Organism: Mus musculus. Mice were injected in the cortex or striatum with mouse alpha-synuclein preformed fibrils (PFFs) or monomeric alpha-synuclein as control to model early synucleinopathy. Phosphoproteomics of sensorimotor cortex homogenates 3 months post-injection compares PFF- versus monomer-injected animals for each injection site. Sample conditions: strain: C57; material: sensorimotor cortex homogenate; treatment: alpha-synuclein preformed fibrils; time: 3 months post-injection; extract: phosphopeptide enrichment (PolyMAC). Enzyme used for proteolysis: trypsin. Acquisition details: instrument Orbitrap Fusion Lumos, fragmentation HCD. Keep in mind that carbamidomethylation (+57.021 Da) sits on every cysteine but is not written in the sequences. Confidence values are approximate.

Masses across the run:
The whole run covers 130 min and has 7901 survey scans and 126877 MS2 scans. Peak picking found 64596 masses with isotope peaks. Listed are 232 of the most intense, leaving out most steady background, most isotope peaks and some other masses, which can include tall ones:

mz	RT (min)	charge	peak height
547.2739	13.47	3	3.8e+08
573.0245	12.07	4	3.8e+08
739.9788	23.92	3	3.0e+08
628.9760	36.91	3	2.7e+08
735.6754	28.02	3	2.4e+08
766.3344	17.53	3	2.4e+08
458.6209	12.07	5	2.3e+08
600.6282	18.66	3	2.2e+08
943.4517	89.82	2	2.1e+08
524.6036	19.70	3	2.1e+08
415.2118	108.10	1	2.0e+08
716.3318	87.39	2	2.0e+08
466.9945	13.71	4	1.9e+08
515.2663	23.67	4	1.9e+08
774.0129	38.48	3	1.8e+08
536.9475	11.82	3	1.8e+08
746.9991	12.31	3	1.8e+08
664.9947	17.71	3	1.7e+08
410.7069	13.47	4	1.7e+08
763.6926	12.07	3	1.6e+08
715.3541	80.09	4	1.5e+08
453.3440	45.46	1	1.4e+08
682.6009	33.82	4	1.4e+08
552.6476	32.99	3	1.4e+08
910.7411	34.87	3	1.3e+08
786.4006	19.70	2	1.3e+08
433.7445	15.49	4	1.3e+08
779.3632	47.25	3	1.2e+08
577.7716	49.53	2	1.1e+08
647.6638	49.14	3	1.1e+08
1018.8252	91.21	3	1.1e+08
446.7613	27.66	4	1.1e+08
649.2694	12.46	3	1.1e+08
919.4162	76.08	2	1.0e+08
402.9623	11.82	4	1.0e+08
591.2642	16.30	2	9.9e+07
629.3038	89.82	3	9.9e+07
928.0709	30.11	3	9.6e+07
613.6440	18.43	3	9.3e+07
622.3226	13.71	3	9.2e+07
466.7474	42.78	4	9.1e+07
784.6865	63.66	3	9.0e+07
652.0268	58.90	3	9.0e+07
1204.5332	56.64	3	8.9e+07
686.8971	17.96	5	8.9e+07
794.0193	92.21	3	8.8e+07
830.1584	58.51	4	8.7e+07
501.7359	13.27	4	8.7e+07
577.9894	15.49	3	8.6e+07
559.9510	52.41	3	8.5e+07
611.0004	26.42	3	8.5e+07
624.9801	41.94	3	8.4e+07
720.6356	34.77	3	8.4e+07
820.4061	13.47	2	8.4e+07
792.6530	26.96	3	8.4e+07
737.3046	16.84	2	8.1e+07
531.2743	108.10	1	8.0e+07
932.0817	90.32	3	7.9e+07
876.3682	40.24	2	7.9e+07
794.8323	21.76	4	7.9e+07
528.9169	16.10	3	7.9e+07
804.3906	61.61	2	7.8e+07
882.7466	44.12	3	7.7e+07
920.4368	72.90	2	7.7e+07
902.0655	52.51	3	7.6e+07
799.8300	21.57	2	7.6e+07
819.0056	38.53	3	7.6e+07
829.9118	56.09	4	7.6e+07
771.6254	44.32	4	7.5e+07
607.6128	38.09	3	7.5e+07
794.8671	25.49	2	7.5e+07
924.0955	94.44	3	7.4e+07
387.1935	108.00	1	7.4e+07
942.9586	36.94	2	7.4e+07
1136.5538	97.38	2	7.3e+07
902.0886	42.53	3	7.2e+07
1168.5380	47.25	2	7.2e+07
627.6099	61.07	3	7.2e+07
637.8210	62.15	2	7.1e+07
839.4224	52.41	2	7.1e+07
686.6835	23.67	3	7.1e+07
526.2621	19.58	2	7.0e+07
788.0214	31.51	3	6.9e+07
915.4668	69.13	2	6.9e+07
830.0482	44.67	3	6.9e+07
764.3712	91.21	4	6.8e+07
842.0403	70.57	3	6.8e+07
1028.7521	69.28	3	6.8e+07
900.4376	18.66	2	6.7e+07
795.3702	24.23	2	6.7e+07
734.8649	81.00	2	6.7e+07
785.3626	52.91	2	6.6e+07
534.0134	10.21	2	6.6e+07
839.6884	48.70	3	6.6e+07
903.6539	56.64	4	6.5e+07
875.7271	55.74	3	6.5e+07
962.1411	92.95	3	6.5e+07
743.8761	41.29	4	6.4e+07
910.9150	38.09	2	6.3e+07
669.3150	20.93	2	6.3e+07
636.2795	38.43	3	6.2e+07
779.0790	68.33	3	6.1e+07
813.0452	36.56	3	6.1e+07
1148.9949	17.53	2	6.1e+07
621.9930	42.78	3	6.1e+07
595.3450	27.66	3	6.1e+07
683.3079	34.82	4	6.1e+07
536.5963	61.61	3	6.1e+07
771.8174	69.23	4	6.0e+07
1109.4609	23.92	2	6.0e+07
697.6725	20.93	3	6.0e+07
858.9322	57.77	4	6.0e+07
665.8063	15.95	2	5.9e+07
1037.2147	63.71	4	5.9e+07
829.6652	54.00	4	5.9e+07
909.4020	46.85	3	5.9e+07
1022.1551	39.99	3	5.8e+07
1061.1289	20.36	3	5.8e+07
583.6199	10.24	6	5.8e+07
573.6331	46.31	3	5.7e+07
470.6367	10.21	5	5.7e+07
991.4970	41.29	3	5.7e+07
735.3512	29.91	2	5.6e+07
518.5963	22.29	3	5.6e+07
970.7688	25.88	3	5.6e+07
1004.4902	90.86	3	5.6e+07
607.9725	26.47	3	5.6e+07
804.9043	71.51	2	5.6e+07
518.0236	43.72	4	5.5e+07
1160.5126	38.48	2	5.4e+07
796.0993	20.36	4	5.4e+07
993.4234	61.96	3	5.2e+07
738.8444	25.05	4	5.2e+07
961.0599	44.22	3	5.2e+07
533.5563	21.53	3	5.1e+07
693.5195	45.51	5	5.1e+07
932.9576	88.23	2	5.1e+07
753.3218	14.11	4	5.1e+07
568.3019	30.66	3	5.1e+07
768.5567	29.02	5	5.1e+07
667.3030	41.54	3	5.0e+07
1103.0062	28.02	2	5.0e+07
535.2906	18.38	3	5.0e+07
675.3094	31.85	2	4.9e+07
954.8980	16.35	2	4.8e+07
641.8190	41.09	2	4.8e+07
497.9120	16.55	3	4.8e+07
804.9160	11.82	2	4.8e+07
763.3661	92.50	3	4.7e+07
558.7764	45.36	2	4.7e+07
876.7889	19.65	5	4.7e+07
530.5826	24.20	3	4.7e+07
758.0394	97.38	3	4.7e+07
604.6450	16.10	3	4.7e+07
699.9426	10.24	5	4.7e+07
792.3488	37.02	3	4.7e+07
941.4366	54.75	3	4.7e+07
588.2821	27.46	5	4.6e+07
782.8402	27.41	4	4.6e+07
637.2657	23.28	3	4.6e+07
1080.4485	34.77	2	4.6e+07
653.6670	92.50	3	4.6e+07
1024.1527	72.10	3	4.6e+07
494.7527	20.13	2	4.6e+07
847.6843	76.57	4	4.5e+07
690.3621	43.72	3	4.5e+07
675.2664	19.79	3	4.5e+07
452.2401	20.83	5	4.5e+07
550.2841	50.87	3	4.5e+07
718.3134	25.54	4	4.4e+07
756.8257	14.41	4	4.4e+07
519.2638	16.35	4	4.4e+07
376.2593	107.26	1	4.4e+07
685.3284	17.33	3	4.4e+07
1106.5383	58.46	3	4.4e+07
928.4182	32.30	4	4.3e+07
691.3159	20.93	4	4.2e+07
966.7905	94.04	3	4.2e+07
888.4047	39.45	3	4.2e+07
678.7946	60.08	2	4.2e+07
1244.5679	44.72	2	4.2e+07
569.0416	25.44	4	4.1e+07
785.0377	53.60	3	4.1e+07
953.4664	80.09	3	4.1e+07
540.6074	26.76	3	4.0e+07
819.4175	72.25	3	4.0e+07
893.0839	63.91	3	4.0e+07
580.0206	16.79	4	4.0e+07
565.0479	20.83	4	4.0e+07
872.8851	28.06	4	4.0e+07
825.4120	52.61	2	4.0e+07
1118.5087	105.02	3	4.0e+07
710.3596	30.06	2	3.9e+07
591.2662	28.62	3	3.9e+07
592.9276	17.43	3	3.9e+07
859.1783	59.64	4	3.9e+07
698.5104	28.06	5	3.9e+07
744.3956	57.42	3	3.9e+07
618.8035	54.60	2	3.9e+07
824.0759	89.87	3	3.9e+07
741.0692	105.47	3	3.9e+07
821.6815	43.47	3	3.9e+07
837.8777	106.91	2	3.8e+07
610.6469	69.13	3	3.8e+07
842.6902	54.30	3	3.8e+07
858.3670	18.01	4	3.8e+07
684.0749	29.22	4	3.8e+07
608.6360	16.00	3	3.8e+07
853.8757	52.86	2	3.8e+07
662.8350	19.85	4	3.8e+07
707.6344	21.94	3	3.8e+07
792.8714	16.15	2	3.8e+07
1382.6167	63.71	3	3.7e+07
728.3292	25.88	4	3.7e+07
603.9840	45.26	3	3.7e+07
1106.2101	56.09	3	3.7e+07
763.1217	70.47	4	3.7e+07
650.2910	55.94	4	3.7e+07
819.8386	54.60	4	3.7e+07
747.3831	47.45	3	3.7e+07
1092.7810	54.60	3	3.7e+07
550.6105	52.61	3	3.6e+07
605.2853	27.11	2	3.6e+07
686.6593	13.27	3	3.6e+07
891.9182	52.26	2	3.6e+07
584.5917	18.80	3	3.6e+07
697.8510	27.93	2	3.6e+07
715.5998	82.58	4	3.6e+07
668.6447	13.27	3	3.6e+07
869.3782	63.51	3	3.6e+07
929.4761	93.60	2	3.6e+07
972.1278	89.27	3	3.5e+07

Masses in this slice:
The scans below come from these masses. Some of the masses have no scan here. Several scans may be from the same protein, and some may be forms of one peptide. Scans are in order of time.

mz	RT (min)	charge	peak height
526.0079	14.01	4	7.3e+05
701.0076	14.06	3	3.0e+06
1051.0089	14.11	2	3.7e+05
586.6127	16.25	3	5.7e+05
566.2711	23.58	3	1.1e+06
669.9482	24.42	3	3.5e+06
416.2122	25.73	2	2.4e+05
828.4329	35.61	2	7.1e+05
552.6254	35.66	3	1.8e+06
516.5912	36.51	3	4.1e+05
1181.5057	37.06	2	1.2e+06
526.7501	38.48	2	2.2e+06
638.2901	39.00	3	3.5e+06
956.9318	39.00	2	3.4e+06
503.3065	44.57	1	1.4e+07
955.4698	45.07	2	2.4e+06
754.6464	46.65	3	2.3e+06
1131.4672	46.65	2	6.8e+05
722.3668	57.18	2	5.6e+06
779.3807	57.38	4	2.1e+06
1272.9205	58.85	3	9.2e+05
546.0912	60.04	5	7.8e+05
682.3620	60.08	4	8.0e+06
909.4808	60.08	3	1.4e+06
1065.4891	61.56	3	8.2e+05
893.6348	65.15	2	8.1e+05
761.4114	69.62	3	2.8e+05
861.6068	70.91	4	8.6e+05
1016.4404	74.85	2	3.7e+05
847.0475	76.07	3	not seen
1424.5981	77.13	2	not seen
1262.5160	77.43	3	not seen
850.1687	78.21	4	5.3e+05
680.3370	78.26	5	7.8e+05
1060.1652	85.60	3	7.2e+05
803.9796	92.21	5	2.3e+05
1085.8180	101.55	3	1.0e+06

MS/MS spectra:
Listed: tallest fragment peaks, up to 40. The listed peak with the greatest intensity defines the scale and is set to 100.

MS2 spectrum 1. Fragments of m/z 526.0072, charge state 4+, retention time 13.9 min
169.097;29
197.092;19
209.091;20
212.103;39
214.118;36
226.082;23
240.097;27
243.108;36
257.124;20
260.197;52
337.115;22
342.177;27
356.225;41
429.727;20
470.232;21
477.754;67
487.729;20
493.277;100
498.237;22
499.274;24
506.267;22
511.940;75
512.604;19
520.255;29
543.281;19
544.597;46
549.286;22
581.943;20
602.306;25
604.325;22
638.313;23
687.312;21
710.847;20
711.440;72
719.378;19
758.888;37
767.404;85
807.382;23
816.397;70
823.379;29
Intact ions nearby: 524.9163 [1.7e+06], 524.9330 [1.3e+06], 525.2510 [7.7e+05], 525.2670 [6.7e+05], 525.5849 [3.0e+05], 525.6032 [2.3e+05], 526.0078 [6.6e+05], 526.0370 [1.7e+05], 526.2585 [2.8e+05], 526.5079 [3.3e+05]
Likeliest peptide: VNQQPNANDKNS(ph)PPKEIK
Assignment confidence: 90%
Close rivals: nothing close
Fragment matches:
m/z 767.404: y14-H3PO4++
m/z 711.440: y6
m/z 816.397: y14++
m/z 260.197: y2
m/z 544.597: y14+++
m/z 356.225: y6++
m/z 214.118: b2
m/z 342.177: b3
m/z 807.382: y14-H2O++
m/z 549.286: b5-H2O
m/z 470.232: b4
m/z 710.847: y12++
m/z 197.092: b2-NH3

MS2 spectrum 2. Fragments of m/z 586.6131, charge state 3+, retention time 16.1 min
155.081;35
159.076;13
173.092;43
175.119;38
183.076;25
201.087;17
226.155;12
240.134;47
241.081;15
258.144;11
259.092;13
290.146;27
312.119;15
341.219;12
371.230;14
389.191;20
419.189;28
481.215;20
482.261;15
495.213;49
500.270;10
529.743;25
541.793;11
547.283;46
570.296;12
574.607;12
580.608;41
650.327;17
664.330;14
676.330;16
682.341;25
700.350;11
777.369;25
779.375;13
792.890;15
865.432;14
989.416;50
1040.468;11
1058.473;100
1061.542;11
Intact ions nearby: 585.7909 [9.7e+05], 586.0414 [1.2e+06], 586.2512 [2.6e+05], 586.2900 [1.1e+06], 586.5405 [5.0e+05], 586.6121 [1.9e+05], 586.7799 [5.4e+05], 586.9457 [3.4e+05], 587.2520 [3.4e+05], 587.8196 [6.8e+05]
Likeliest peptide: EAEESSKIRAPTT(ph)MK
Assignment confidence: 20%
Close rivals: EAEESSKIRAPT(ph)TMK - 15%; EAEES(ph)SKIRAPTTMK - 15%; EAEESS(ph)KIRAPTTMK - 10%
The doubt is over which residue is modified.
Fragment matches (best match):
m/z 173.092: a2
m/z 580.608: parent-H2O+++
m/z 183.076: b2-H2O
m/z 201.087: b2
m/z 650.327: b12++
m/z 312.119: b3-H2O
m/z 779.375: y13++

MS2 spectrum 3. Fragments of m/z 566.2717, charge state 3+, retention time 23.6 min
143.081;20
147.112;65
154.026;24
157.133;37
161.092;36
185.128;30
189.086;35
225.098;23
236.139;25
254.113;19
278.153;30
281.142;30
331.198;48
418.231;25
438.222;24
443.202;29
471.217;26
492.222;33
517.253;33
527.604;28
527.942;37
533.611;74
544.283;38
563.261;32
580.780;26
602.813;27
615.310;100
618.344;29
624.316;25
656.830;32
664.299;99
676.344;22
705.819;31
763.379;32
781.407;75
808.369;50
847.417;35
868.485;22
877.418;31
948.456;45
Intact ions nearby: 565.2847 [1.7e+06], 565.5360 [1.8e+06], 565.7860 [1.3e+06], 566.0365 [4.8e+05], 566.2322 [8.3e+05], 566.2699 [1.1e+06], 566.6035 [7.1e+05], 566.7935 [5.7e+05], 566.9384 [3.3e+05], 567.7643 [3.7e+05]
Likeliest peptide: HSTPS(ph)PTKYSLSPSK
Assignment confidence: 60%
Close rivals: HST(ph)PSPTKYSLSPSK - 30%
The doubt is over which residue is modified.
Fragment matches (best match):
m/z 781.407: y7
m/z 533.611: parent-H3PO4+++
m/z 147.112: y1
m/z 331.198: y3
m/z 492.222: b5-H3PO4
m/z 618.344: y6
m/z 418.231: y4
m/z 225.098: b2

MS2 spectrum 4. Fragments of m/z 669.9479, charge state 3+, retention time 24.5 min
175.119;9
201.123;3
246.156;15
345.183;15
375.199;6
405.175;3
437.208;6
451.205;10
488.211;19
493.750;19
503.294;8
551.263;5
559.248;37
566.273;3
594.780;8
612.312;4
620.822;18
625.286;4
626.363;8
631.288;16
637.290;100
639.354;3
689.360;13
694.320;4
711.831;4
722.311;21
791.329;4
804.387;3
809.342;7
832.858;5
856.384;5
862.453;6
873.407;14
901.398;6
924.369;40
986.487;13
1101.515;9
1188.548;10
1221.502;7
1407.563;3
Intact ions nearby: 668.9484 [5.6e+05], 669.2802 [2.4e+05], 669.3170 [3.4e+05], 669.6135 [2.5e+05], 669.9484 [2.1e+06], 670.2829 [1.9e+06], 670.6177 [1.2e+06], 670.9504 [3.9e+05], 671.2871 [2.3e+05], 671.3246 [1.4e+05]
Likeliest peptide: RDTDAYSDLS(ph)DGEKEAR
Assignment confidence: 99%
Close rivals: nothing close
Fragment matches:
m/z 637.290: parent-H3PO4+++
m/z 924.369: b8
m/z 559.248: b5
m/z 722.311: b6
m/z 493.750: y9-H3PO4++
m/z 488.211: b4
m/z 246.156: y2
m/z 345.183: y6++
m/z 873.407: y8-H3PO4
m/z 986.487: y9-H3PO4
m/z 689.360: y6
m/z 1188.548: y11-H3PO4
m/z 175.119: y1
m/z 1101.515: y10-H3PO4
m/z 503.294: y4
m/z 594.780: y11-H3PO4++
m/z 809.342: b7
m/z 1221.502: b11-H3PO4
m/z 437.208: y8-H3PO4++
m/z 375.199: y3
m/z 551.263: y10-H3PO4++
m/z 832.858: b15-H3PO4++
m/z 694.320: a6
m/z 711.831: y13-H3PO4++
m/z 791.329: b7-H2O
m/z 405.175: b7++
m/z 1407.563: b13-H3PO4
m/z 804.387: y7

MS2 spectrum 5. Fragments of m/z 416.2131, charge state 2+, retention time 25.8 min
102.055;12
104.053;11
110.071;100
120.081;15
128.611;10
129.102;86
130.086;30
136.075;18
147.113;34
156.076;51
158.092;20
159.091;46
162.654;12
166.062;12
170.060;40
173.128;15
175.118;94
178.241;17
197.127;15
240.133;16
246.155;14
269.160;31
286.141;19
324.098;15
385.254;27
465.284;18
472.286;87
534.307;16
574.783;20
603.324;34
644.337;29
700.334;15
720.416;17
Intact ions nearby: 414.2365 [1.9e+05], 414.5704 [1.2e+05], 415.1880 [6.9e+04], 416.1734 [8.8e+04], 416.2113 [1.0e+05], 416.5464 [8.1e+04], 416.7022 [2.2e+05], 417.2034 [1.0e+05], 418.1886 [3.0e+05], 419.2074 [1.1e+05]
Likeliest peptide: unidentified

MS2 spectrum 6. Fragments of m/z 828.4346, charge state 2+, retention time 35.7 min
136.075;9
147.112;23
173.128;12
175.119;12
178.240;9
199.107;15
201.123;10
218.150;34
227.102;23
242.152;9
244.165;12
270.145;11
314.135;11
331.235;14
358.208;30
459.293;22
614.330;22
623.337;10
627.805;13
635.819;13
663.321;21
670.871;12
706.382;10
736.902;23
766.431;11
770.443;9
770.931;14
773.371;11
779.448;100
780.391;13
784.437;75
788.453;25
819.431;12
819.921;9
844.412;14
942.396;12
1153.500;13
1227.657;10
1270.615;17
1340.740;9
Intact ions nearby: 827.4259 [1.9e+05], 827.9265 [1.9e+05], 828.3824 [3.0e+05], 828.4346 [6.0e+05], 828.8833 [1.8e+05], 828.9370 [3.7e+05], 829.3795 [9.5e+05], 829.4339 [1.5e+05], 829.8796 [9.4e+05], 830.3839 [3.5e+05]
Likeliest peptide: LKRNS(ph)NAYGIGALAK
Assignment confidence: 90%
Close rivals: nothing close
Fragment matches:
m/z 779.448: parent-H3PO4++
m/z 218.150: y2
m/z 147.112: y1
m/z 459.293: y5
m/z 614.330: b12-H3PO4++
m/z 663.321: b12++
m/z 331.235: y3
m/z 627.805: b11++
m/z 670.871: b13-H3PO4++
m/z 819.431: parent-H2O++
m/z 766.431: b7-H3PO4
m/z 1227.657: b12-H3PO4
m/z 201.123: y2-NH3
m/z 136.075: imm(Y)
m/z 242.152: internal-IGA
m/z 819.921: parent-NH3++
m/z 1340.740: b13-H3PO4

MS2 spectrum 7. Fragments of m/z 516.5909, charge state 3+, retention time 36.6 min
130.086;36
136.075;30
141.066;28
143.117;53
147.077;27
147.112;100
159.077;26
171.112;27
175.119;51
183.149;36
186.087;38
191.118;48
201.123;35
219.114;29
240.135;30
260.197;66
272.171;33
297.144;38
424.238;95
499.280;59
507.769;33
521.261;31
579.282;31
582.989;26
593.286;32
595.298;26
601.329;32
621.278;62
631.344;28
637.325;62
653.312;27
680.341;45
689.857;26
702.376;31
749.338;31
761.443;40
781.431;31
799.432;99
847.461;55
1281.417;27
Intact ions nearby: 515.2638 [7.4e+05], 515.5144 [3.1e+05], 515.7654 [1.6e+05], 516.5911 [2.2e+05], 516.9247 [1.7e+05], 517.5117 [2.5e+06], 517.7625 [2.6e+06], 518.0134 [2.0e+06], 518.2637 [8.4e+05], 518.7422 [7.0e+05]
Likeliest peptide: SRS(ph)PLQPTSEIPR
Assignment confidence: 80%
Close rivals: S(ph)RSPLQPTSEIPR - 20%
The doubt is over which residue is modified.
Fragment matches (best match):
m/z 799.432: y7
m/z 621.278: b5
m/z 175.119: y1
m/z 272.171: y2
m/z 601.329: y5
m/z 702.376: y6
m/z 749.338: b6

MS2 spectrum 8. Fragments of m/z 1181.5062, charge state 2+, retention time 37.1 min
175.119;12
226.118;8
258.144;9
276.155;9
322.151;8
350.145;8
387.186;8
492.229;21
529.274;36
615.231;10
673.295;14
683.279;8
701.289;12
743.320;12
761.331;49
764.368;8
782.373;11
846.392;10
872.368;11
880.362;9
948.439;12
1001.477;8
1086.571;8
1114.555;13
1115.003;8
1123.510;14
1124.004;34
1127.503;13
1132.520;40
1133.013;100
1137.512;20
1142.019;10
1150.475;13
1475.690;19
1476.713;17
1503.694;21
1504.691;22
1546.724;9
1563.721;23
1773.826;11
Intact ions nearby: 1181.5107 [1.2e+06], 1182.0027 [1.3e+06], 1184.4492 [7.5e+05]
Likeliest peptide: AT(ph)FAGGSRDGVITCQPGDSEEK
Assignment confidence: 35%
Close rivals: ATFAGGS(ph)RDGVITCQPGDSEEK - 20%
The doubt is over which residue is modified.
Fragment matches (best match):
m/z 1133.013: parent-H3PO4++ iso1
m/z 761.331: y7
m/z 1132.520: parent-H3PO4++
m/z 1504.691: b15-H3PO4 iso1
m/z 492.229: y4
m/z 1503.694: b15-H3PO4
m/z 673.295: y12-NH3++
m/z 1150.475: y10
m/z 1114.555: b12-H3PO4
m/z 743.320: y7-H2O
m/z 872.368: y8-NH3
m/z 258.144: y2-H2O
m/z 276.155: y2
m/z 387.186: y3-H2O
m/z 1001.477: b11-H3PO4

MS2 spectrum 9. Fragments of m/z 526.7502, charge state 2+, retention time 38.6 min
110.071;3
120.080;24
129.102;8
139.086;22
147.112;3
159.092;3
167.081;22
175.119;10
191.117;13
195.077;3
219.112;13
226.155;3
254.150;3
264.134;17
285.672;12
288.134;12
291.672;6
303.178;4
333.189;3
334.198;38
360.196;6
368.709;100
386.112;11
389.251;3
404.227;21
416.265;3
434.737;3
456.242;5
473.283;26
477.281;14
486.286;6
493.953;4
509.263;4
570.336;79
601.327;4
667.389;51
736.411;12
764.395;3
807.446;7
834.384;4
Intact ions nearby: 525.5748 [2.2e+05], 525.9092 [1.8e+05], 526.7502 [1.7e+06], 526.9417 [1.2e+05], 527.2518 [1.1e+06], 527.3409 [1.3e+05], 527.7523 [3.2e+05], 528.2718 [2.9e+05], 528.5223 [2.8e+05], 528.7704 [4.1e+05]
Likeliest peptide: FAS(ph)PPGLQR
Assignment confidence: 99%
Close rivals: nothing close
Fragment matches:
m/z 368.709: y7-H3PO4++
m/z 570.336: y5
m/z 667.389: y6
m/z 334.198: y6++
m/z 473.283: y4
m/z 120.080: imm(F)
m/z 404.227: y8-H3PO4++
m/z 219.112: b2
m/z 191.117: a2
m/z 288.134: b3-H3PO4
m/z 736.411: y7-H3PO4
m/z 285.672: y5++
m/z 386.112: b3
m/z 175.119: y1
m/z 807.446: y8-H3PO4
m/z 834.384: y7
m/z 303.178: y2
m/z 416.265: y3

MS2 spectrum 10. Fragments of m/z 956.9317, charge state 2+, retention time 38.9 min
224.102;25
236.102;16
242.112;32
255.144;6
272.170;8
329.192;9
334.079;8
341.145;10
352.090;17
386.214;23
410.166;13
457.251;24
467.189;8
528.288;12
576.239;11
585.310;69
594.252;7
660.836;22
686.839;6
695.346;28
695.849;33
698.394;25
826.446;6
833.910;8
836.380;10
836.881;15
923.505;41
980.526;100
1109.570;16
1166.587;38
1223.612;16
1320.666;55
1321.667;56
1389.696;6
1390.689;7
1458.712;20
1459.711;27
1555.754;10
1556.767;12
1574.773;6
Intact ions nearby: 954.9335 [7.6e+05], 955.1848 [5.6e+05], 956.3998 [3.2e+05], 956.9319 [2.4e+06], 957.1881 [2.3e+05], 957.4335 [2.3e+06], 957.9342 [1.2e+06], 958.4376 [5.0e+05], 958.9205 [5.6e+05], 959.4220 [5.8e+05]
Likeliest peptide: (ac)-AQPSS(ph)PGGEGPQLGAAGGPR
Assignment confidence: 98%
Close rivals: nothing close
Fragment matches:
m/z 980.526: y11
m/z 585.310: y7
m/z 1321.667: y15 iso1
m/z 1320.666: y15
m/z 923.505: y10
m/z 1166.587: y13
m/z 695.849: y16-H3PO4++ iso1
m/z 242.112: b2
m/z 695.346: y16-H3PO4++
m/z 698.394: y8
m/z 224.102: b2-H2O
m/z 457.251: y5
m/z 386.214: y4
m/z 660.836: y15++
m/z 352.090: internal-PSS(ph)
m/z 1109.570: y12
m/z 1223.612: y14
m/z 836.881: y18++ iso1
m/z 528.288: y6
m/z 341.145: internal-PGGE
m/z 836.380: y18++
m/z 329.192: y3
m/z 272.170: y2
m/z 334.079: internal-PSS(ph)-H2O
m/z 1390.689: y16-H3PO4 iso1
m/z 255.144: y2-NH3
m/z 826.446: y9
m/z 1389.696: y16-H3PO4

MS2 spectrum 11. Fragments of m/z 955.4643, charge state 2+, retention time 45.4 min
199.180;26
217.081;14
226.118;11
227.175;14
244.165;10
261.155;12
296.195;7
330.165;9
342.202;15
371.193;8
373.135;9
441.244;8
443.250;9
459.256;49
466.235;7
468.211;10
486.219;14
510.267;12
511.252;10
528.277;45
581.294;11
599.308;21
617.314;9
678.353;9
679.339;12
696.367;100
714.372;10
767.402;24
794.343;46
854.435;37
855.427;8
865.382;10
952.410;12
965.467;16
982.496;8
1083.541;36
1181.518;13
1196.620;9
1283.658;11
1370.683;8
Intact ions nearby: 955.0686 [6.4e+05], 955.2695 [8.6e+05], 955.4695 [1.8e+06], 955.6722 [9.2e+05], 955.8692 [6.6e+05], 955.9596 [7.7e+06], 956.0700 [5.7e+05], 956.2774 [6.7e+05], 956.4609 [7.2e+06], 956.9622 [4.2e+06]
Likeliest peptide: EPKPEPMEEDLPENKK
Assignment confidence: 60%
Close rivals: nothing close
Fragment matches:
m/z 1083.541: y9-H2O
m/z 581.294: b5
m/z 678.353: b6

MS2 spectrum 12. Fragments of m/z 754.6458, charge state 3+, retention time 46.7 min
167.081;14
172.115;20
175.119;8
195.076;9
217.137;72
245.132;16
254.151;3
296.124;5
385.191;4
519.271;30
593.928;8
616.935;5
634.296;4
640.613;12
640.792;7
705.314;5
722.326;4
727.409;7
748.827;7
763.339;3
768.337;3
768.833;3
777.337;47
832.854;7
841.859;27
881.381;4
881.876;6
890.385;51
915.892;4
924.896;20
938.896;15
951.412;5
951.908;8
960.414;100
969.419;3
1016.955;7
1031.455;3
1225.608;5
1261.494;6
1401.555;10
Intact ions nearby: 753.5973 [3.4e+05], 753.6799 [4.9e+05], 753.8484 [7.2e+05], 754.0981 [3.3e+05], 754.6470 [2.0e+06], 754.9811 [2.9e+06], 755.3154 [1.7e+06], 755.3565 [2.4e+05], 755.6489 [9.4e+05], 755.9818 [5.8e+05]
Likeliest peptide: MIAS(ph)PEGSETMREEDACLR
Assignment confidence: 99%
Close rivals: nothing close
Fragment matches:
m/z 960.414: y17-H3PO4++
m/z 217.137: a2
m/z 890.385: y15++
m/z 777.337: y13++
m/z 519.271: y4
m/z 841.859: y14++
m/z 924.896: y16-H3PO4++
m/z 245.132: b2
m/z 175.119: y1
m/z 748.827: y12++
m/z 640.792: y10++
m/z 832.854: y14-H2O++
m/z 1016.955: y18-H3PO4++
m/z 881.876: y15-NH3++
m/z 705.314: y11++
m/z 385.191: b4-H3PO4
m/z 634.296: y5
m/z 881.381: y15-H2O++
m/z 763.339: y6
m/z 768.833: y13-H2O++ iso1
m/z 1031.455: y8-NH3
m/z 768.337: y13-H2O++

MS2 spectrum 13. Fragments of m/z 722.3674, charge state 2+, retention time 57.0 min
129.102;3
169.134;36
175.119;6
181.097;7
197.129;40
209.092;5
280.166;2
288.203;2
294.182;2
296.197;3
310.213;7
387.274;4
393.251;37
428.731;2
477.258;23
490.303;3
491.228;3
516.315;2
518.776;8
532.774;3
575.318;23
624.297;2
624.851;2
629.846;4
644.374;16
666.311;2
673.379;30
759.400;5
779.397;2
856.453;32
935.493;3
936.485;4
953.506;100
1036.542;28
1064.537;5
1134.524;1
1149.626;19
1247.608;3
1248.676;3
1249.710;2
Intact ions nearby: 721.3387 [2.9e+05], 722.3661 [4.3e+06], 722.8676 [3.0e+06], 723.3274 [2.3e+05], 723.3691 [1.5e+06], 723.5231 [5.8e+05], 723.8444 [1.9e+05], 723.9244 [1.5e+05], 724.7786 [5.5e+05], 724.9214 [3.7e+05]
Likeliest peptide: PVLT(ph)PPDQEVIR
Assignment confidence: 99%
Close rivals: nothing close
Fragment matches:
m/z 953.506: y8
m/z 197.129: b2
m/z 393.251: b4-H3PO4
m/z 169.134: a2
m/z 856.453: y7
m/z 673.379: parent-H3PO4++
m/z 1036.542: y9-H3PO4
m/z 575.318: y10-H3PO4++
m/z 477.258: y8++
m/z 1149.626: y10-H3PO4
m/z 644.374: y5
m/z 518.776: y9-H3PO4++
m/z 310.213: b3
m/z 175.119: y1
m/z 759.400: y6
m/z 936.485: y8-NH3
m/z 387.274: y3
m/z 935.493: y8-H2O
m/z 490.303: b5-H3PO4
m/z 491.228: b4
m/z 1247.608: y10
m/z 428.731: y7++
m/z 624.851: y11-H3PO4++
m/z 516.315: y4
m/z 288.203: y2
m/z 666.311: internal-PPDQEV
m/z 1134.524: y9

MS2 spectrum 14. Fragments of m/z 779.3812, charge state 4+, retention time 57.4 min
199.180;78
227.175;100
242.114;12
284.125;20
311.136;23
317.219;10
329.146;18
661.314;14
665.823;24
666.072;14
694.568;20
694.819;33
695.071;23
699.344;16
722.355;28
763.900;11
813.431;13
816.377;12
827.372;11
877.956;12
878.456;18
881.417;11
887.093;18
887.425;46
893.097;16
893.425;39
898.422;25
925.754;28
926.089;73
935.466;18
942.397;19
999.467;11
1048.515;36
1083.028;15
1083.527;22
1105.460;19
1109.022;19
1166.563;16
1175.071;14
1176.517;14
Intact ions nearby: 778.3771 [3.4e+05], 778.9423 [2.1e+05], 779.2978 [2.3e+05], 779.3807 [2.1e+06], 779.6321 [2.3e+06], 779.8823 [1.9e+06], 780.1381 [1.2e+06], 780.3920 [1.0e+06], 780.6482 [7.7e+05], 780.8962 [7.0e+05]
Likeliest peptide: LLLPGSSPSS(ph)PEDEVKDREGEVTASHGLK
Assignment confidence: 85%
Close rivals: nothing close
Fragment matches:
m/z 227.175: b2
m/z 199.180: a2
m/z 926.089: y26+++ iso1
m/z 1048.515: y19++
m/z 694.819: y26++++ iso1
m/z 925.754: y26+++
m/z 695.071: y26++++ iso2
m/z 1083.527: y20-H3PO4++ iso1
m/z 694.568: y26++++
m/z 329.146: internal-PGSS
m/z 935.466: y17++
m/z 878.456: y16++ iso1
m/z 699.344: y19+++
m/z 1083.028: y20-H3PO4++
m/z 1175.071: y22-H3PO4++
m/z 813.431: y15++
m/z 877.956: y16++
m/z 242.114: internal-PGS
m/z 816.377: y22+++
m/z 763.900: y14++
m/z 317.219: y3

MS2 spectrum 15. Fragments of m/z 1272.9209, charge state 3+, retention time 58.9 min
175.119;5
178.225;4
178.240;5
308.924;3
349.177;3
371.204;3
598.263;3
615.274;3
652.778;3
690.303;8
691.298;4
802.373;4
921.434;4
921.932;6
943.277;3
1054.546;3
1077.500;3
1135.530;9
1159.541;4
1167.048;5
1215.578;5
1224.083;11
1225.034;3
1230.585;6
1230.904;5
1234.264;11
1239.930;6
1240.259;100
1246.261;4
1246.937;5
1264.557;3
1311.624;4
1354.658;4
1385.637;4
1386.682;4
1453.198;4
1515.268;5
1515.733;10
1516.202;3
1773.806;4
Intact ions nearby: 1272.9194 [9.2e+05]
Likeliest peptide: SGGGSGGGAARPVS(ph)PSPSVLSEGRNEPELQLDEEQER at M+1
Assignment confidence: 20%
Close rivals: SGGGSGGGAARPVSPS(ph)PSVLSEGRNEPELQLDEEQER at M+1 - 20%; SGGGS(ph)GGGAARPVSPSPSVLSEGRNEPELQLDEEQER at M+1 - 5%; SGGGSGGGAARPVSPSPS(ph)VLSEGRNEPELQLDEEQER at M+1 - 5%
The doubt is over which residue is modified.
Fragment matches (best match):
m/z 1240.259: parent-H3PO4+++ iso1
m/z 1135.530: y19++
m/z 690.303: y5
m/z 1239.930: parent-H3PO4+++
m/z 921.932: y15++ iso1
m/z 1215.578: b27-H3PO4++
m/z 175.119: y1
m/z 1167.048: b26-H3PO4++
m/z 1385.637: y11
m/z 1159.541: y9
m/z 921.434: y15++
m/z 1264.557: b27++
m/z 1077.500: y18-NH3++

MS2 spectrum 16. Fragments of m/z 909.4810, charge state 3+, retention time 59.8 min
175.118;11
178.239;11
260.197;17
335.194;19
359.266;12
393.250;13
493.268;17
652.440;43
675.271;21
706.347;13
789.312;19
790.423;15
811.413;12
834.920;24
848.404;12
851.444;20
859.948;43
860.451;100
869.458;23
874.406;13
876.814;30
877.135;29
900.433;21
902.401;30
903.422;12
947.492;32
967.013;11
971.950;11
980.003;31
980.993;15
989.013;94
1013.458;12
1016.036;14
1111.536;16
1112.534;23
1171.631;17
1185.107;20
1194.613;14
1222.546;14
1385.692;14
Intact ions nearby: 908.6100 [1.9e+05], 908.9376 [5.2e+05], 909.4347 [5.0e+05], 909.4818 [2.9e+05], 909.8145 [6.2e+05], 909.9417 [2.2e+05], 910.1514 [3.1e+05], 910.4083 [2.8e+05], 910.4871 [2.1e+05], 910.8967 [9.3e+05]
Likeliest peptide: SSNRDDNLPLTEAVRPKT(ph)PPVVIK
Assignment confidence: 90%
Close rivals: nothing close
Fragment matches:
m/z 989.013: b18-H3PO4++
m/z 652.440: y6
m/z 947.492: b17++
m/z 902.401: b8
m/z 876.814: parent-H3PO4+++
m/z 834.920: b15++
m/z 1112.534: b10
m/z 675.271: b6
m/z 789.312: b7
m/z 260.197: y2
m/z 393.250: internal-PPVV
m/z 874.406: a8
m/z 359.266: y3

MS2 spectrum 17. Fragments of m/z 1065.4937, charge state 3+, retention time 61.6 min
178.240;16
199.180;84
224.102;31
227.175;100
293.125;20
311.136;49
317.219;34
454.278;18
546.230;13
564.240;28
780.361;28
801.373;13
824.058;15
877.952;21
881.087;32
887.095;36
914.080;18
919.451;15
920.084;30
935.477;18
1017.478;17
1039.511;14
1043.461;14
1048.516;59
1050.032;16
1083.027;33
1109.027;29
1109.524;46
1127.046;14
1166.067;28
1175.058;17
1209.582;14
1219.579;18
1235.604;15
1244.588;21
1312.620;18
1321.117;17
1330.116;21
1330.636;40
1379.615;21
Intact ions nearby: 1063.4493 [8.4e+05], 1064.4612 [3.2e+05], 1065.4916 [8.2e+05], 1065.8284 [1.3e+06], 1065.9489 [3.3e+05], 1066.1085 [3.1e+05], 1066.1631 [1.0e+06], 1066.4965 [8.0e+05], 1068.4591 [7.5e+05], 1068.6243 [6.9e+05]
Relative to scan 14, this peptide measures about 79.96 Da heavier. Recurring here: scan 14's b2, y3, y16++, y17++ and y19++.
Likeliest peptide: LLLPGSS(ph)PSS(ph)PEDEVKDREGEVTASHGLK
Assignment confidence: 65%
Close rivals: LLLPGS(ph)SPSS(ph)PEDEVKDREGEVTASHGLK - 15%
The doubt is over which residue is modified.
Fragment matches (best match):
m/z 227.175: b2
m/z 199.180: a2
m/z 1048.516: y19++
m/z 317.219: y3
m/z 1083.027: y20-H3PO4++
m/z 877.952: y16++
m/z 454.278: y4
m/z 935.477: y17++
m/z 1175.058: y22-H3PO4++
m/z 1039.511: y19-H2O++

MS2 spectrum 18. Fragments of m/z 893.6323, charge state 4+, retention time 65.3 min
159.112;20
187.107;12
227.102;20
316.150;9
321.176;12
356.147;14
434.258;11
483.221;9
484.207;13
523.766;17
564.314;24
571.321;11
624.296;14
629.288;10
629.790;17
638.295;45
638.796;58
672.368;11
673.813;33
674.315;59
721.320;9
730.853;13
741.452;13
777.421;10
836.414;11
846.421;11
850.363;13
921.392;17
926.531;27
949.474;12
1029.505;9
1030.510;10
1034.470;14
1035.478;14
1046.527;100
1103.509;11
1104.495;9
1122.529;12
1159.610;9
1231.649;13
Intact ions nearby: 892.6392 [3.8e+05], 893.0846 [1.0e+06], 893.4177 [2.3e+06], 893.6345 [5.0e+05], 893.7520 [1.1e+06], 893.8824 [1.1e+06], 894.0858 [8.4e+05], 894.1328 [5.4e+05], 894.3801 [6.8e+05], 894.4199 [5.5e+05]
Likeliest peptide: KIALESVGQPEEQMESGNCS(ph)GGDDDWTHLSSK
Assignment confidence: 30%
Close rivals: KIALESVGQPEEQMES(ph)GNCSGGDDDWTHLSSK - 25%
The doubt is over which residue is modified.
Fragment matches (best match):
m/z 926.531: b9
m/z 741.452: b7
m/z 321.176: y3
m/z 672.368: y6
m/z 434.258: y4
m/z 571.321: y5

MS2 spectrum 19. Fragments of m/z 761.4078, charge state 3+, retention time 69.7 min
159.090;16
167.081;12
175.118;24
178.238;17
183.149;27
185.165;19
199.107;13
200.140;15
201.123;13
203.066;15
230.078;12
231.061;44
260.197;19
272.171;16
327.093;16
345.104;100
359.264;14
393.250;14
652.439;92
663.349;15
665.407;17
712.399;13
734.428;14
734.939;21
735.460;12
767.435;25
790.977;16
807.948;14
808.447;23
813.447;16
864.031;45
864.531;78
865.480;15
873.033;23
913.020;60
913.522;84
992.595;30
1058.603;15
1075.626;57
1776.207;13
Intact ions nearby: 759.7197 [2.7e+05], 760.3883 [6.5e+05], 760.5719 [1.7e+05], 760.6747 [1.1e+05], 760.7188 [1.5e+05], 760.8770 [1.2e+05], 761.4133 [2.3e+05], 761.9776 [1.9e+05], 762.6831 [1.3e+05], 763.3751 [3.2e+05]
Compared with scan 16, this peptide measures about 444.22 Da lighter. Shared peaks include that scan's y2, y3 and y6.
Likeliest peptide: DDNLPLTEAVRPKT(ph)PPVVIK
Assignment confidence: 85%
Close rivals: nothing close
Fragment matches:
m/z 345.104: b3
m/z 652.439: y6
m/z 913.522: y16++ iso1
m/z 864.531: y16-H3PO4++ iso1
m/z 913.020: y16++
m/z 864.031: y16-H3PO4++
m/z 231.061: b2
m/z 808.447: y14++ iso1
m/z 260.197: y2
m/z 327.093: b3-H2O
m/z 1058.603: y9
m/z 203.066: a2
m/z 393.250: internal-PPVV
m/z 807.948: y14++
m/z 359.264: y3

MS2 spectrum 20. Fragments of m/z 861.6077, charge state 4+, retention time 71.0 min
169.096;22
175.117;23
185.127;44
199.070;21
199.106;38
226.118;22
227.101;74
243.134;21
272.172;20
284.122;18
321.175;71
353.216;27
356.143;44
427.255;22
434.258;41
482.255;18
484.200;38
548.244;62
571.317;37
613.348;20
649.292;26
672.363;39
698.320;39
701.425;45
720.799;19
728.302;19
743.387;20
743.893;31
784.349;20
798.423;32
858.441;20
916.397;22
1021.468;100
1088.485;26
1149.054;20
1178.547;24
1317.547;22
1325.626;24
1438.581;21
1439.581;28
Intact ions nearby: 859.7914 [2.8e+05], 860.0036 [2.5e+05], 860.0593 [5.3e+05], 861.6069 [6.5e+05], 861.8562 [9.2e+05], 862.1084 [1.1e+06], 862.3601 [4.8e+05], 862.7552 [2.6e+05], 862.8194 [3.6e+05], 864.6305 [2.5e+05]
Likeliest peptide: IALESVGQPEEQMES(ph)GNCSGGDDDWTHLSSK
Assignment confidence: 55%
Close rivals: IALESVGQPEEQMESGNCS(ph)GGDDDWTHLSSK - 35%
The doubt is over which residue is modified.
Fragment matches (best match):
m/z 321.175: y3
m/z 356.143: internal-PEE
m/z 185.127: b2
m/z 434.258: y4
m/z 672.363: y6
m/z 484.200: internal-QPEE
m/z 571.317: y5
m/z 798.423: b8
m/z 1088.485: y9
m/z 1317.547: y12
m/z 427.255: b4
m/z 613.348: b6
m/z 858.441: y7

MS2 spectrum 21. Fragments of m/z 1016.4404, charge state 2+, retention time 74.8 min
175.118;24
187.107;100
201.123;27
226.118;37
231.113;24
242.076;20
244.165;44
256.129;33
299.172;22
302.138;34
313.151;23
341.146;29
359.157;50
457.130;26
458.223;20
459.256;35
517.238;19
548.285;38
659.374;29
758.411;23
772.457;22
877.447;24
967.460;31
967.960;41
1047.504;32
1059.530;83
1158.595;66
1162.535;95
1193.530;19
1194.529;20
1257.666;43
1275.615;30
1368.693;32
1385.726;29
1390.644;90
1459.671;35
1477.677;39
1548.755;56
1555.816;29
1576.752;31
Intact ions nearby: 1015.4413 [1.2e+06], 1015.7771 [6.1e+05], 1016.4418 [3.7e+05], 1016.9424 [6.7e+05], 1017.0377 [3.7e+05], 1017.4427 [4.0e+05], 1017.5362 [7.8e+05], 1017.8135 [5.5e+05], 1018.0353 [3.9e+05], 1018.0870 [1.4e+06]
Likeliest peptide: S(ph)LDSLDKCDMQILEER
Assignment confidence: 40%
Close rivals: SLDS(ph)LDKCDMQILEER - 20%
The doubt is over which residue is modified.
Fragment matches (best match):
m/z 967.960: parent-H3PO4++ iso1
m/z 967.460: parent-H3PO4++
m/z 659.374: y5
m/z 175.118: y1
m/z 1194.529: y9 iso1
m/z 1193.530: y9

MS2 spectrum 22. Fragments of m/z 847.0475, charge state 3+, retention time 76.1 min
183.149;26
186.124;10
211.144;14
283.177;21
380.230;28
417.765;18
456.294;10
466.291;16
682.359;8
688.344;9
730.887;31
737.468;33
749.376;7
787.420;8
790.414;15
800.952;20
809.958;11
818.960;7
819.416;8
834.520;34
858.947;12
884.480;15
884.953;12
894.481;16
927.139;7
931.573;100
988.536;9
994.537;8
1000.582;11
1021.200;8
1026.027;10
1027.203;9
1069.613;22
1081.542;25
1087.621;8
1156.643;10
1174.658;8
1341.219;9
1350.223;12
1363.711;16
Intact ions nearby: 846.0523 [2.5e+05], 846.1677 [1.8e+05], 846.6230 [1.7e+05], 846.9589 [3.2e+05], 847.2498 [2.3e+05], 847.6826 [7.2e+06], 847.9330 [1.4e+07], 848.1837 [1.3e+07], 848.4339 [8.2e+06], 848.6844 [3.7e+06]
Likeliest peptide: no confident match

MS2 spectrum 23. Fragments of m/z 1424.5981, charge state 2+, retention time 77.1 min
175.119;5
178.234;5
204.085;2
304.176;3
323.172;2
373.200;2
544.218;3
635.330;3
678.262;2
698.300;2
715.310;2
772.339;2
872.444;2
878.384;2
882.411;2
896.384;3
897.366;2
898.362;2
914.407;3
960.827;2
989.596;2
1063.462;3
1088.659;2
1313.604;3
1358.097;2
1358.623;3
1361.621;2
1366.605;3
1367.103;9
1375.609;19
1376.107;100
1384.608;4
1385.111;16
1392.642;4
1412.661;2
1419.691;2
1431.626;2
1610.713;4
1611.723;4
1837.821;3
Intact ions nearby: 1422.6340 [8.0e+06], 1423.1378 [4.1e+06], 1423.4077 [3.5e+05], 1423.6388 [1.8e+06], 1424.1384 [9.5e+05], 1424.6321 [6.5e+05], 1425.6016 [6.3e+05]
Likeliest peptide: RFSFCFS(ph)PEPEAEAQAAAGPGPCER
Assignment confidence: 80%
Close rivals: RFS(ph)FCFSPEPEAEAQAAAGPGPCER - 10%
The doubt is over which residue is modified.
Fragment matches (best match):
m/z 1375.609: parent-H3PO4++
m/z 175.119: y1
m/z 1384.608: y14
m/z 1611.723: y16 iso1
m/z 1610.713: y16
m/z 304.176: b2
m/z 896.384: y9-H2O
m/z 1366.605: b11-H3PO4
m/z 1313.604: y13
m/z 914.407: y9
m/z 544.218: y4-NH3
m/z 715.310: y6
m/z 772.339: y7
m/z 698.300: b5
m/z 373.200: b3-H2O
m/z 898.362: y9-NH3 iso1
m/z 897.366: y9-NH3

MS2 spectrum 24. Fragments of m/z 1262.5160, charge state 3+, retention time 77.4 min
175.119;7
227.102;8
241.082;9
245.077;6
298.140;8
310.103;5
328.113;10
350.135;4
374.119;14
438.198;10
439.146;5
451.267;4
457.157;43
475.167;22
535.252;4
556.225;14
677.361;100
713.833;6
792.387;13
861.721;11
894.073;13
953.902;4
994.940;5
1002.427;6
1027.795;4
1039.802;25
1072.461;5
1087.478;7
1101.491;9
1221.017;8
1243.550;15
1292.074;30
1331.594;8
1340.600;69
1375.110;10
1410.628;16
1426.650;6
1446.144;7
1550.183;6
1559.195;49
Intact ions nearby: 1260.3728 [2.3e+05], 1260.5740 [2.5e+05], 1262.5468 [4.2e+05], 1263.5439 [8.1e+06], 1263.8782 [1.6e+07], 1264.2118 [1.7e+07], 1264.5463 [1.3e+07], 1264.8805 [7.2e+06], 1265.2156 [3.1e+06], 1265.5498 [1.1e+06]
Likeliest peptide: WNSNDLMDKMESPEPEESQDEIYQQSGS(ph)EFR
Assignment confidence: 25%
Close rivals: WNSNDLMDKMESPEPEESQDEIYQQS(ph)GSEFR - 20%; WNSNDLMDKMES(ph)PEPEESQDEIYQQSGSEFR - 10%
The doubt is over which residue is modified.
Fragment matches (best match):
m/z 175.119: y1

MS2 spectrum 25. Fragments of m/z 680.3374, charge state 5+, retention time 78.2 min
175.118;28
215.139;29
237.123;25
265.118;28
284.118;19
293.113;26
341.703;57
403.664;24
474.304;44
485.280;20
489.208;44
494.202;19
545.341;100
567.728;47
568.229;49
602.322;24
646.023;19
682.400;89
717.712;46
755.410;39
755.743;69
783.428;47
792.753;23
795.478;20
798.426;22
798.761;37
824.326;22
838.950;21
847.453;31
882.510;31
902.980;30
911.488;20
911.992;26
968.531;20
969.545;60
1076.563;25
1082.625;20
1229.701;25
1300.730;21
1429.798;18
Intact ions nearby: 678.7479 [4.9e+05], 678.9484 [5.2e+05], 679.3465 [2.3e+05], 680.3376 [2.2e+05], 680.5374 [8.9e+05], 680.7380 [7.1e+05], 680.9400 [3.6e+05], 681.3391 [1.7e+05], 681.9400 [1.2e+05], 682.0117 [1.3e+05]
Likeliest peptide: KRS(ph)DSSTYELDTIQQHQAFLSSLHASVLR
Assignment confidence: 35%
Close rivals: KRSDS(ph)STYELDTIQQHQAFLSSLHASVLR - 30%; KRSDSS(ph)TYELDTIQQHQAFLSSLHASVLR - 15%; KRSDSST(ph)YELDTIQQHQAFLSSLHASVLR - 10%
The doubt is over which residue is modified.
Fragment matches (best match):
m/z 545.341: y5
m/z 682.400: y6
m/z 755.743: y20+++ iso1
m/z 969.545: y9
m/z 341.703: y6++
m/z 568.229: b9++ iso1
m/z 567.728: b9++
m/z 783.428: y14++
m/z 717.712: y19+++
m/z 474.304: y4
m/z 755.410: y20+++
m/z 798.761: y21+++ iso1
m/z 882.510: y8
m/z 847.453: y15++
m/z 902.980: y16-NH3++
m/z 215.139: internal-TI
m/z 265.118: internal-TY
m/z 175.118: y1
m/z 911.992: y16++ iso1
m/z 293.113: internal-YE
m/z 1229.701: y11
m/z 237.123: internal-TY-CO
m/z 824.326: b7-H2O
m/z 798.426: y21+++
m/z 838.950: y15-NH3++
m/z 1300.730: y12
m/z 911.488: y16++
m/z 485.280: y9++
m/z 1082.625: y10
m/z 795.478: y7
m/z 494.202: b8-H2O++
m/z 284.118: b4++

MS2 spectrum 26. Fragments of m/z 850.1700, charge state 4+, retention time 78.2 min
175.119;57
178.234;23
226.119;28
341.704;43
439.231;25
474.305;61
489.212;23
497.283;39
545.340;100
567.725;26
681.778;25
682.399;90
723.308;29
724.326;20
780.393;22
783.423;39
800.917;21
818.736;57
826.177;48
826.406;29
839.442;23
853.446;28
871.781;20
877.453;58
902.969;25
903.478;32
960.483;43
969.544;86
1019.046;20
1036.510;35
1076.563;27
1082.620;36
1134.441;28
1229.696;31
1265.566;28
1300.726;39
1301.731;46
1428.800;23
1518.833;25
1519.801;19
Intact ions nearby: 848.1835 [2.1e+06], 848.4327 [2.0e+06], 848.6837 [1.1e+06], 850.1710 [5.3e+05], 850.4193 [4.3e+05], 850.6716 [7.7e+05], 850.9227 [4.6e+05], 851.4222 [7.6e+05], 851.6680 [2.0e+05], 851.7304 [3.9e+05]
Likeliest peptide: KRSDS(ph)STYELDTIQQHQAFLSSLHASVLR
Assignment confidence: 25%
Close rivals: KRSDSS(ph)TYELDTIQQHQAFLSSLHASVLR - 20%; KRS(ph)DSSTYELDTIQQHQAFLSSLHASVLR - 20%; KRSDSST(ph)YELDTIQQHQAFLSSLHASVLR - 10%
The doubt is over which residue is modified.
Fragment matches (best match):
m/z 545.340: y5
m/z 682.399: y6
m/z 969.544: y9
m/z 474.305: y4
m/z 175.119: y1
m/z 1301.731: y12 iso1
m/z 341.704: y6++
m/z 1300.726: y12
m/z 783.423: y14++
m/z 1082.620: y10
m/z 903.478: y16-NH3++ iso1
m/z 1229.696: y11
m/z 723.308: b12-H2O++
m/z 1134.441: b9
m/z 567.725: b9++
m/z 902.969: y16-NH3++
m/z 681.778: b11++
m/z 1428.800: y13

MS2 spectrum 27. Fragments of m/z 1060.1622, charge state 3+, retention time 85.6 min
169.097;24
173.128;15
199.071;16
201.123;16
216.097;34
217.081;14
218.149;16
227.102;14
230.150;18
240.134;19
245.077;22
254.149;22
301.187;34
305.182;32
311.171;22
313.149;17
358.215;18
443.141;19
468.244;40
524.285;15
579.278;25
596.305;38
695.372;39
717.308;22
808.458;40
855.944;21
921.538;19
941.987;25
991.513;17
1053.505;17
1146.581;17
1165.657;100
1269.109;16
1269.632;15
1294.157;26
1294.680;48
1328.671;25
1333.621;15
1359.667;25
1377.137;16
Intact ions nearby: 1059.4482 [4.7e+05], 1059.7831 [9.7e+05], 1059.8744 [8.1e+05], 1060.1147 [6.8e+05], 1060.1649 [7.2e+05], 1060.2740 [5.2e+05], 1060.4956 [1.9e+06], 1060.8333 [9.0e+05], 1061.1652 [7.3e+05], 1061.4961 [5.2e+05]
Likeliest peptide: ISQSEDEES(ph)IVGDGETKEPFLLVQYSAK
Assignment confidence: 45%
Close rivals: ISQSEDEESIVGDGET(ph)KEPFLLVQYSAK - 30%; ISQS(ph)EDEESIVGDGETKEPFLLVQYSAK - 10%
The doubt is over which residue is modified.
Fragment matches (best match):
m/z 1165.657: y10
m/z 808.458: y7
m/z 468.244: y4
m/z 695.372: y6
m/z 596.305: y5
m/z 216.097: internal-SQ
m/z 301.187: a3
m/z 305.182: y3
m/z 579.278: y5-NH3
m/z 245.077: internal-ED
m/z 311.171: b3-H2O
m/z 921.538: y8
m/z 230.150: internal-TK
m/z 358.215: internal-PFL
m/z 1146.581: y21-H3PO4++
m/z 201.123: b2
m/z 218.149: y2
m/z 199.071: internal-SE-H2O
m/z 173.128: a2
m/z 227.102: internal-EP
m/z 217.081: internal-SE

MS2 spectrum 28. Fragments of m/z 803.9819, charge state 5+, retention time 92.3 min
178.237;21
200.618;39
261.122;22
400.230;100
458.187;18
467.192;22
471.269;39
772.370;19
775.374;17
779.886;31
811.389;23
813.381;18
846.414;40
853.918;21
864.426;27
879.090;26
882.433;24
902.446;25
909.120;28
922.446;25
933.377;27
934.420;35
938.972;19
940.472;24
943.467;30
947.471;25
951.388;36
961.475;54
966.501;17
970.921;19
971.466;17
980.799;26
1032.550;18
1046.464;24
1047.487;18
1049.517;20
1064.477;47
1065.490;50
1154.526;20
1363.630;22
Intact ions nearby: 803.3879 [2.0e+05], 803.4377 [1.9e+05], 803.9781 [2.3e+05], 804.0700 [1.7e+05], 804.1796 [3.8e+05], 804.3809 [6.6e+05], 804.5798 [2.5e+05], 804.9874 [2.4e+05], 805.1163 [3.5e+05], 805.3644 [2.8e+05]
Likeliest peptide: YPLGDGCSTLLADVLQTHNTVFQEHAAPSS(ph)PGTAPAGR
Assignment confidence: 45%
Close rivals: YPLGDGCSTLLADVLQTHNTVFQEHAAPS(ph)SPGTAPAGR - 15%
The doubt is over which residue is modified.
Fragment matches (best match):
m/z 400.230: y4
m/z 1064.477: b10
m/z 200.618: y4++
m/z 471.269: y5
m/z 951.388: b9
m/z 933.377: b9-H2O
m/z 1046.464: b10-H2O
m/z 882.433: y10-H3PO4
m/z 1363.630: b13
m/z 261.122: b2
m/z 971.466: b18++

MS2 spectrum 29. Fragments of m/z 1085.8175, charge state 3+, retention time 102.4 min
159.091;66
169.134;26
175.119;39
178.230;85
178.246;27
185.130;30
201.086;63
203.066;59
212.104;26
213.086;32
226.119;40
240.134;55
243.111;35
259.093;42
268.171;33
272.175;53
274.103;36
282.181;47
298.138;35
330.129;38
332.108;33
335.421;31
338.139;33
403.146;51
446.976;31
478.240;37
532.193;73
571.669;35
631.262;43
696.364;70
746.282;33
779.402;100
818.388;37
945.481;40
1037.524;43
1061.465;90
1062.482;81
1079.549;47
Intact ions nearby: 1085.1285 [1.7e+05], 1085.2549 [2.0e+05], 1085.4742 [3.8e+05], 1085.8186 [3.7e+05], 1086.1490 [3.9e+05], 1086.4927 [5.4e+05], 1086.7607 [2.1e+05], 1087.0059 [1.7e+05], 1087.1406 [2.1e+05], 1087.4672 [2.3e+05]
Likeliest peptide: no peptide assigned

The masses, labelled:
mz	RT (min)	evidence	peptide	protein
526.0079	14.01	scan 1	VNQQPNANDKNS(ph)PPKEIK	Usp14
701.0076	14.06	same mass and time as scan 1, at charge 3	VNQQPNANDKNS(ph)PPKEIK	Usp14
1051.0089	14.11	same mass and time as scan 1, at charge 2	VNQQPNANDKNS(ph)PPKEIK	Usp14
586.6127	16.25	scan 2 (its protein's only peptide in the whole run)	EAEESSKIRAPTT(ph)MK (only a guess)	Srpra, if the peptide is right (rests on one peptide)
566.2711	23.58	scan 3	HSTPS(ph)PTKYSLSPSK (site uncertain)	Ranbp2
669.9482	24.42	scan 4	RDTDAYSDLS(ph)DGEKEAR	Fam131b
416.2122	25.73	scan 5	no label	-
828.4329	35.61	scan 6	LKRNS(ph)NAYGIGALAK	Fam131b
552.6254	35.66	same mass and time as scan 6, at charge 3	LKRNS(ph)NAYGIGALAK	Fam131b
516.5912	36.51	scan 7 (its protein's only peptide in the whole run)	SRS(ph)PLQPTSEIPR (site uncertain)	Rlim (rests on one peptide)
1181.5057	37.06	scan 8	AT(ph)FAGGSRDGVITCQPGDSEEK (only a guess)	Fry, if the peptide is right
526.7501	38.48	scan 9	FAS(ph)PPGLQR	Epb41l1
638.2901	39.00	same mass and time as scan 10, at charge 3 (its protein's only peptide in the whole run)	(ac)-AQPSS(ph)PGGEGPQLGAAGGPR	Spire1 (rests on one peptide)
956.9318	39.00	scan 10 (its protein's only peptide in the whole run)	(ac)-AQPSS(ph)PGGEGPQLGAAGGPR	Spire1 (rests on one peptide)
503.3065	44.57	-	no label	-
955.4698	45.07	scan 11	EPKPEPMEEDLPENKK (uncertain)	Stip1, if the peptide is right
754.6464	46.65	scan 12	MIAS(ph)PEGSETMREEDACLR	Epb41l1
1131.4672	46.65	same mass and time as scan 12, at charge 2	MIAS(ph)PEGSETMREEDACLR	Epb41l1
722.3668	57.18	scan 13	PVLT(ph)PPDQEVIR	Prkcb
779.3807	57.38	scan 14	LLLPGSSPSS(ph)PEDEVKDREGEVTASHGLK	Fry
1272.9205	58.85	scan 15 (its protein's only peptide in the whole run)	SGGGSGGGAARPVS(ph)PSPSVLSEGRNEPELQLDEEQER at M+1 (only a guess)	Cadps2, if the peptide is right (rests on one peptide)
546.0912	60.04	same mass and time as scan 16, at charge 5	SSNRDDNLPLTEAVRPKT(ph)PPVVIK	Syap1
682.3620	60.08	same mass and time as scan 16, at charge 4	SSNRDDNLPLTEAVRPKT(ph)PPVVIK	Syap1
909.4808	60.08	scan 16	SSNRDDNLPLTEAVRPKT(ph)PPVVIK	Syap1
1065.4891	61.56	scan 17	LLLPGSS(ph)PSS(ph)PEDEVKDREGEVTASHGLK (site uncertain)	Fry
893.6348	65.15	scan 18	KIALESVGQPEEQMESGNCS(ph)GGDDDWTHLSSK (only a guess)	Sqstm1, if the peptide is right
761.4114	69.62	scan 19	DDNLPLTEAVRPKT(ph)PPVVIK	Syap1
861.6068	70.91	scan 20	IALESVGQPEEQMES(ph)GNCSGGDDDWTHLSSK (site uncertain)	Sqstm1
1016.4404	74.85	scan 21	S(ph)LDSLDKCDMQILEER (only a guess)	Fry, if the peptide is right
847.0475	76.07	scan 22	no label	-
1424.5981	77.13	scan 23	RFSFCFS(ph)PEPEAEAQAAAGPGPCER (site uncertain)	Sqstm1
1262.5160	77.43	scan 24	WNSNDLMDKMESPEPEESQDEIYQQSGS(ph)EFR (only a guess)	Pitpnm2, if the peptide is right
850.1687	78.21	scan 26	KRSDS(ph)STYELDTIQQHQAFLSSLHASVLR (only a guess)	Pitpnm2, if the peptide is right
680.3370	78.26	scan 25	KRS(ph)DSSTYELDTIQQHQAFLSSLHASVLR (site uncertain)	Pitpnm2
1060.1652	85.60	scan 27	ISQSEDEES(ph)IVGDGETKEPFLLVQYSAK (site uncertain)	Snn
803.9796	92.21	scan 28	YPLGDGCSTLLADVLQTHNTVFQEHAAPSS(ph)PGTAPAGR (only a guess)	Pitpnm2, if the peptide is right
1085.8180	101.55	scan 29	no label	-

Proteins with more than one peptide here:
- Scans 4 and 6: 2 peptides of Protein FAM131B (Fam131b, Q3TY60). These scans cover residues 43-57 and 108-124 of its 332 residues.
- Scans 9 and 12: 2 peptides of Erythrocyte membrane protein band 4.1 like 1 (Epb41l1, E9PV14). These scans cover residues 632-650 and 1226-1234 of its 1556 residues.
- Scans 16 and 19: 2 peptides of Synapse-associated protein 1 (Syap1, Q9D5V6). These scans cover residues 245-268 of its 365 residues.
- Scans 20 and 23: 2 peptides of Sequestosome-1 (Sqstm1, Q64337). These scans cover residues 22-46 and 316-346 of its 442 residues. Scan 18 may belong here too.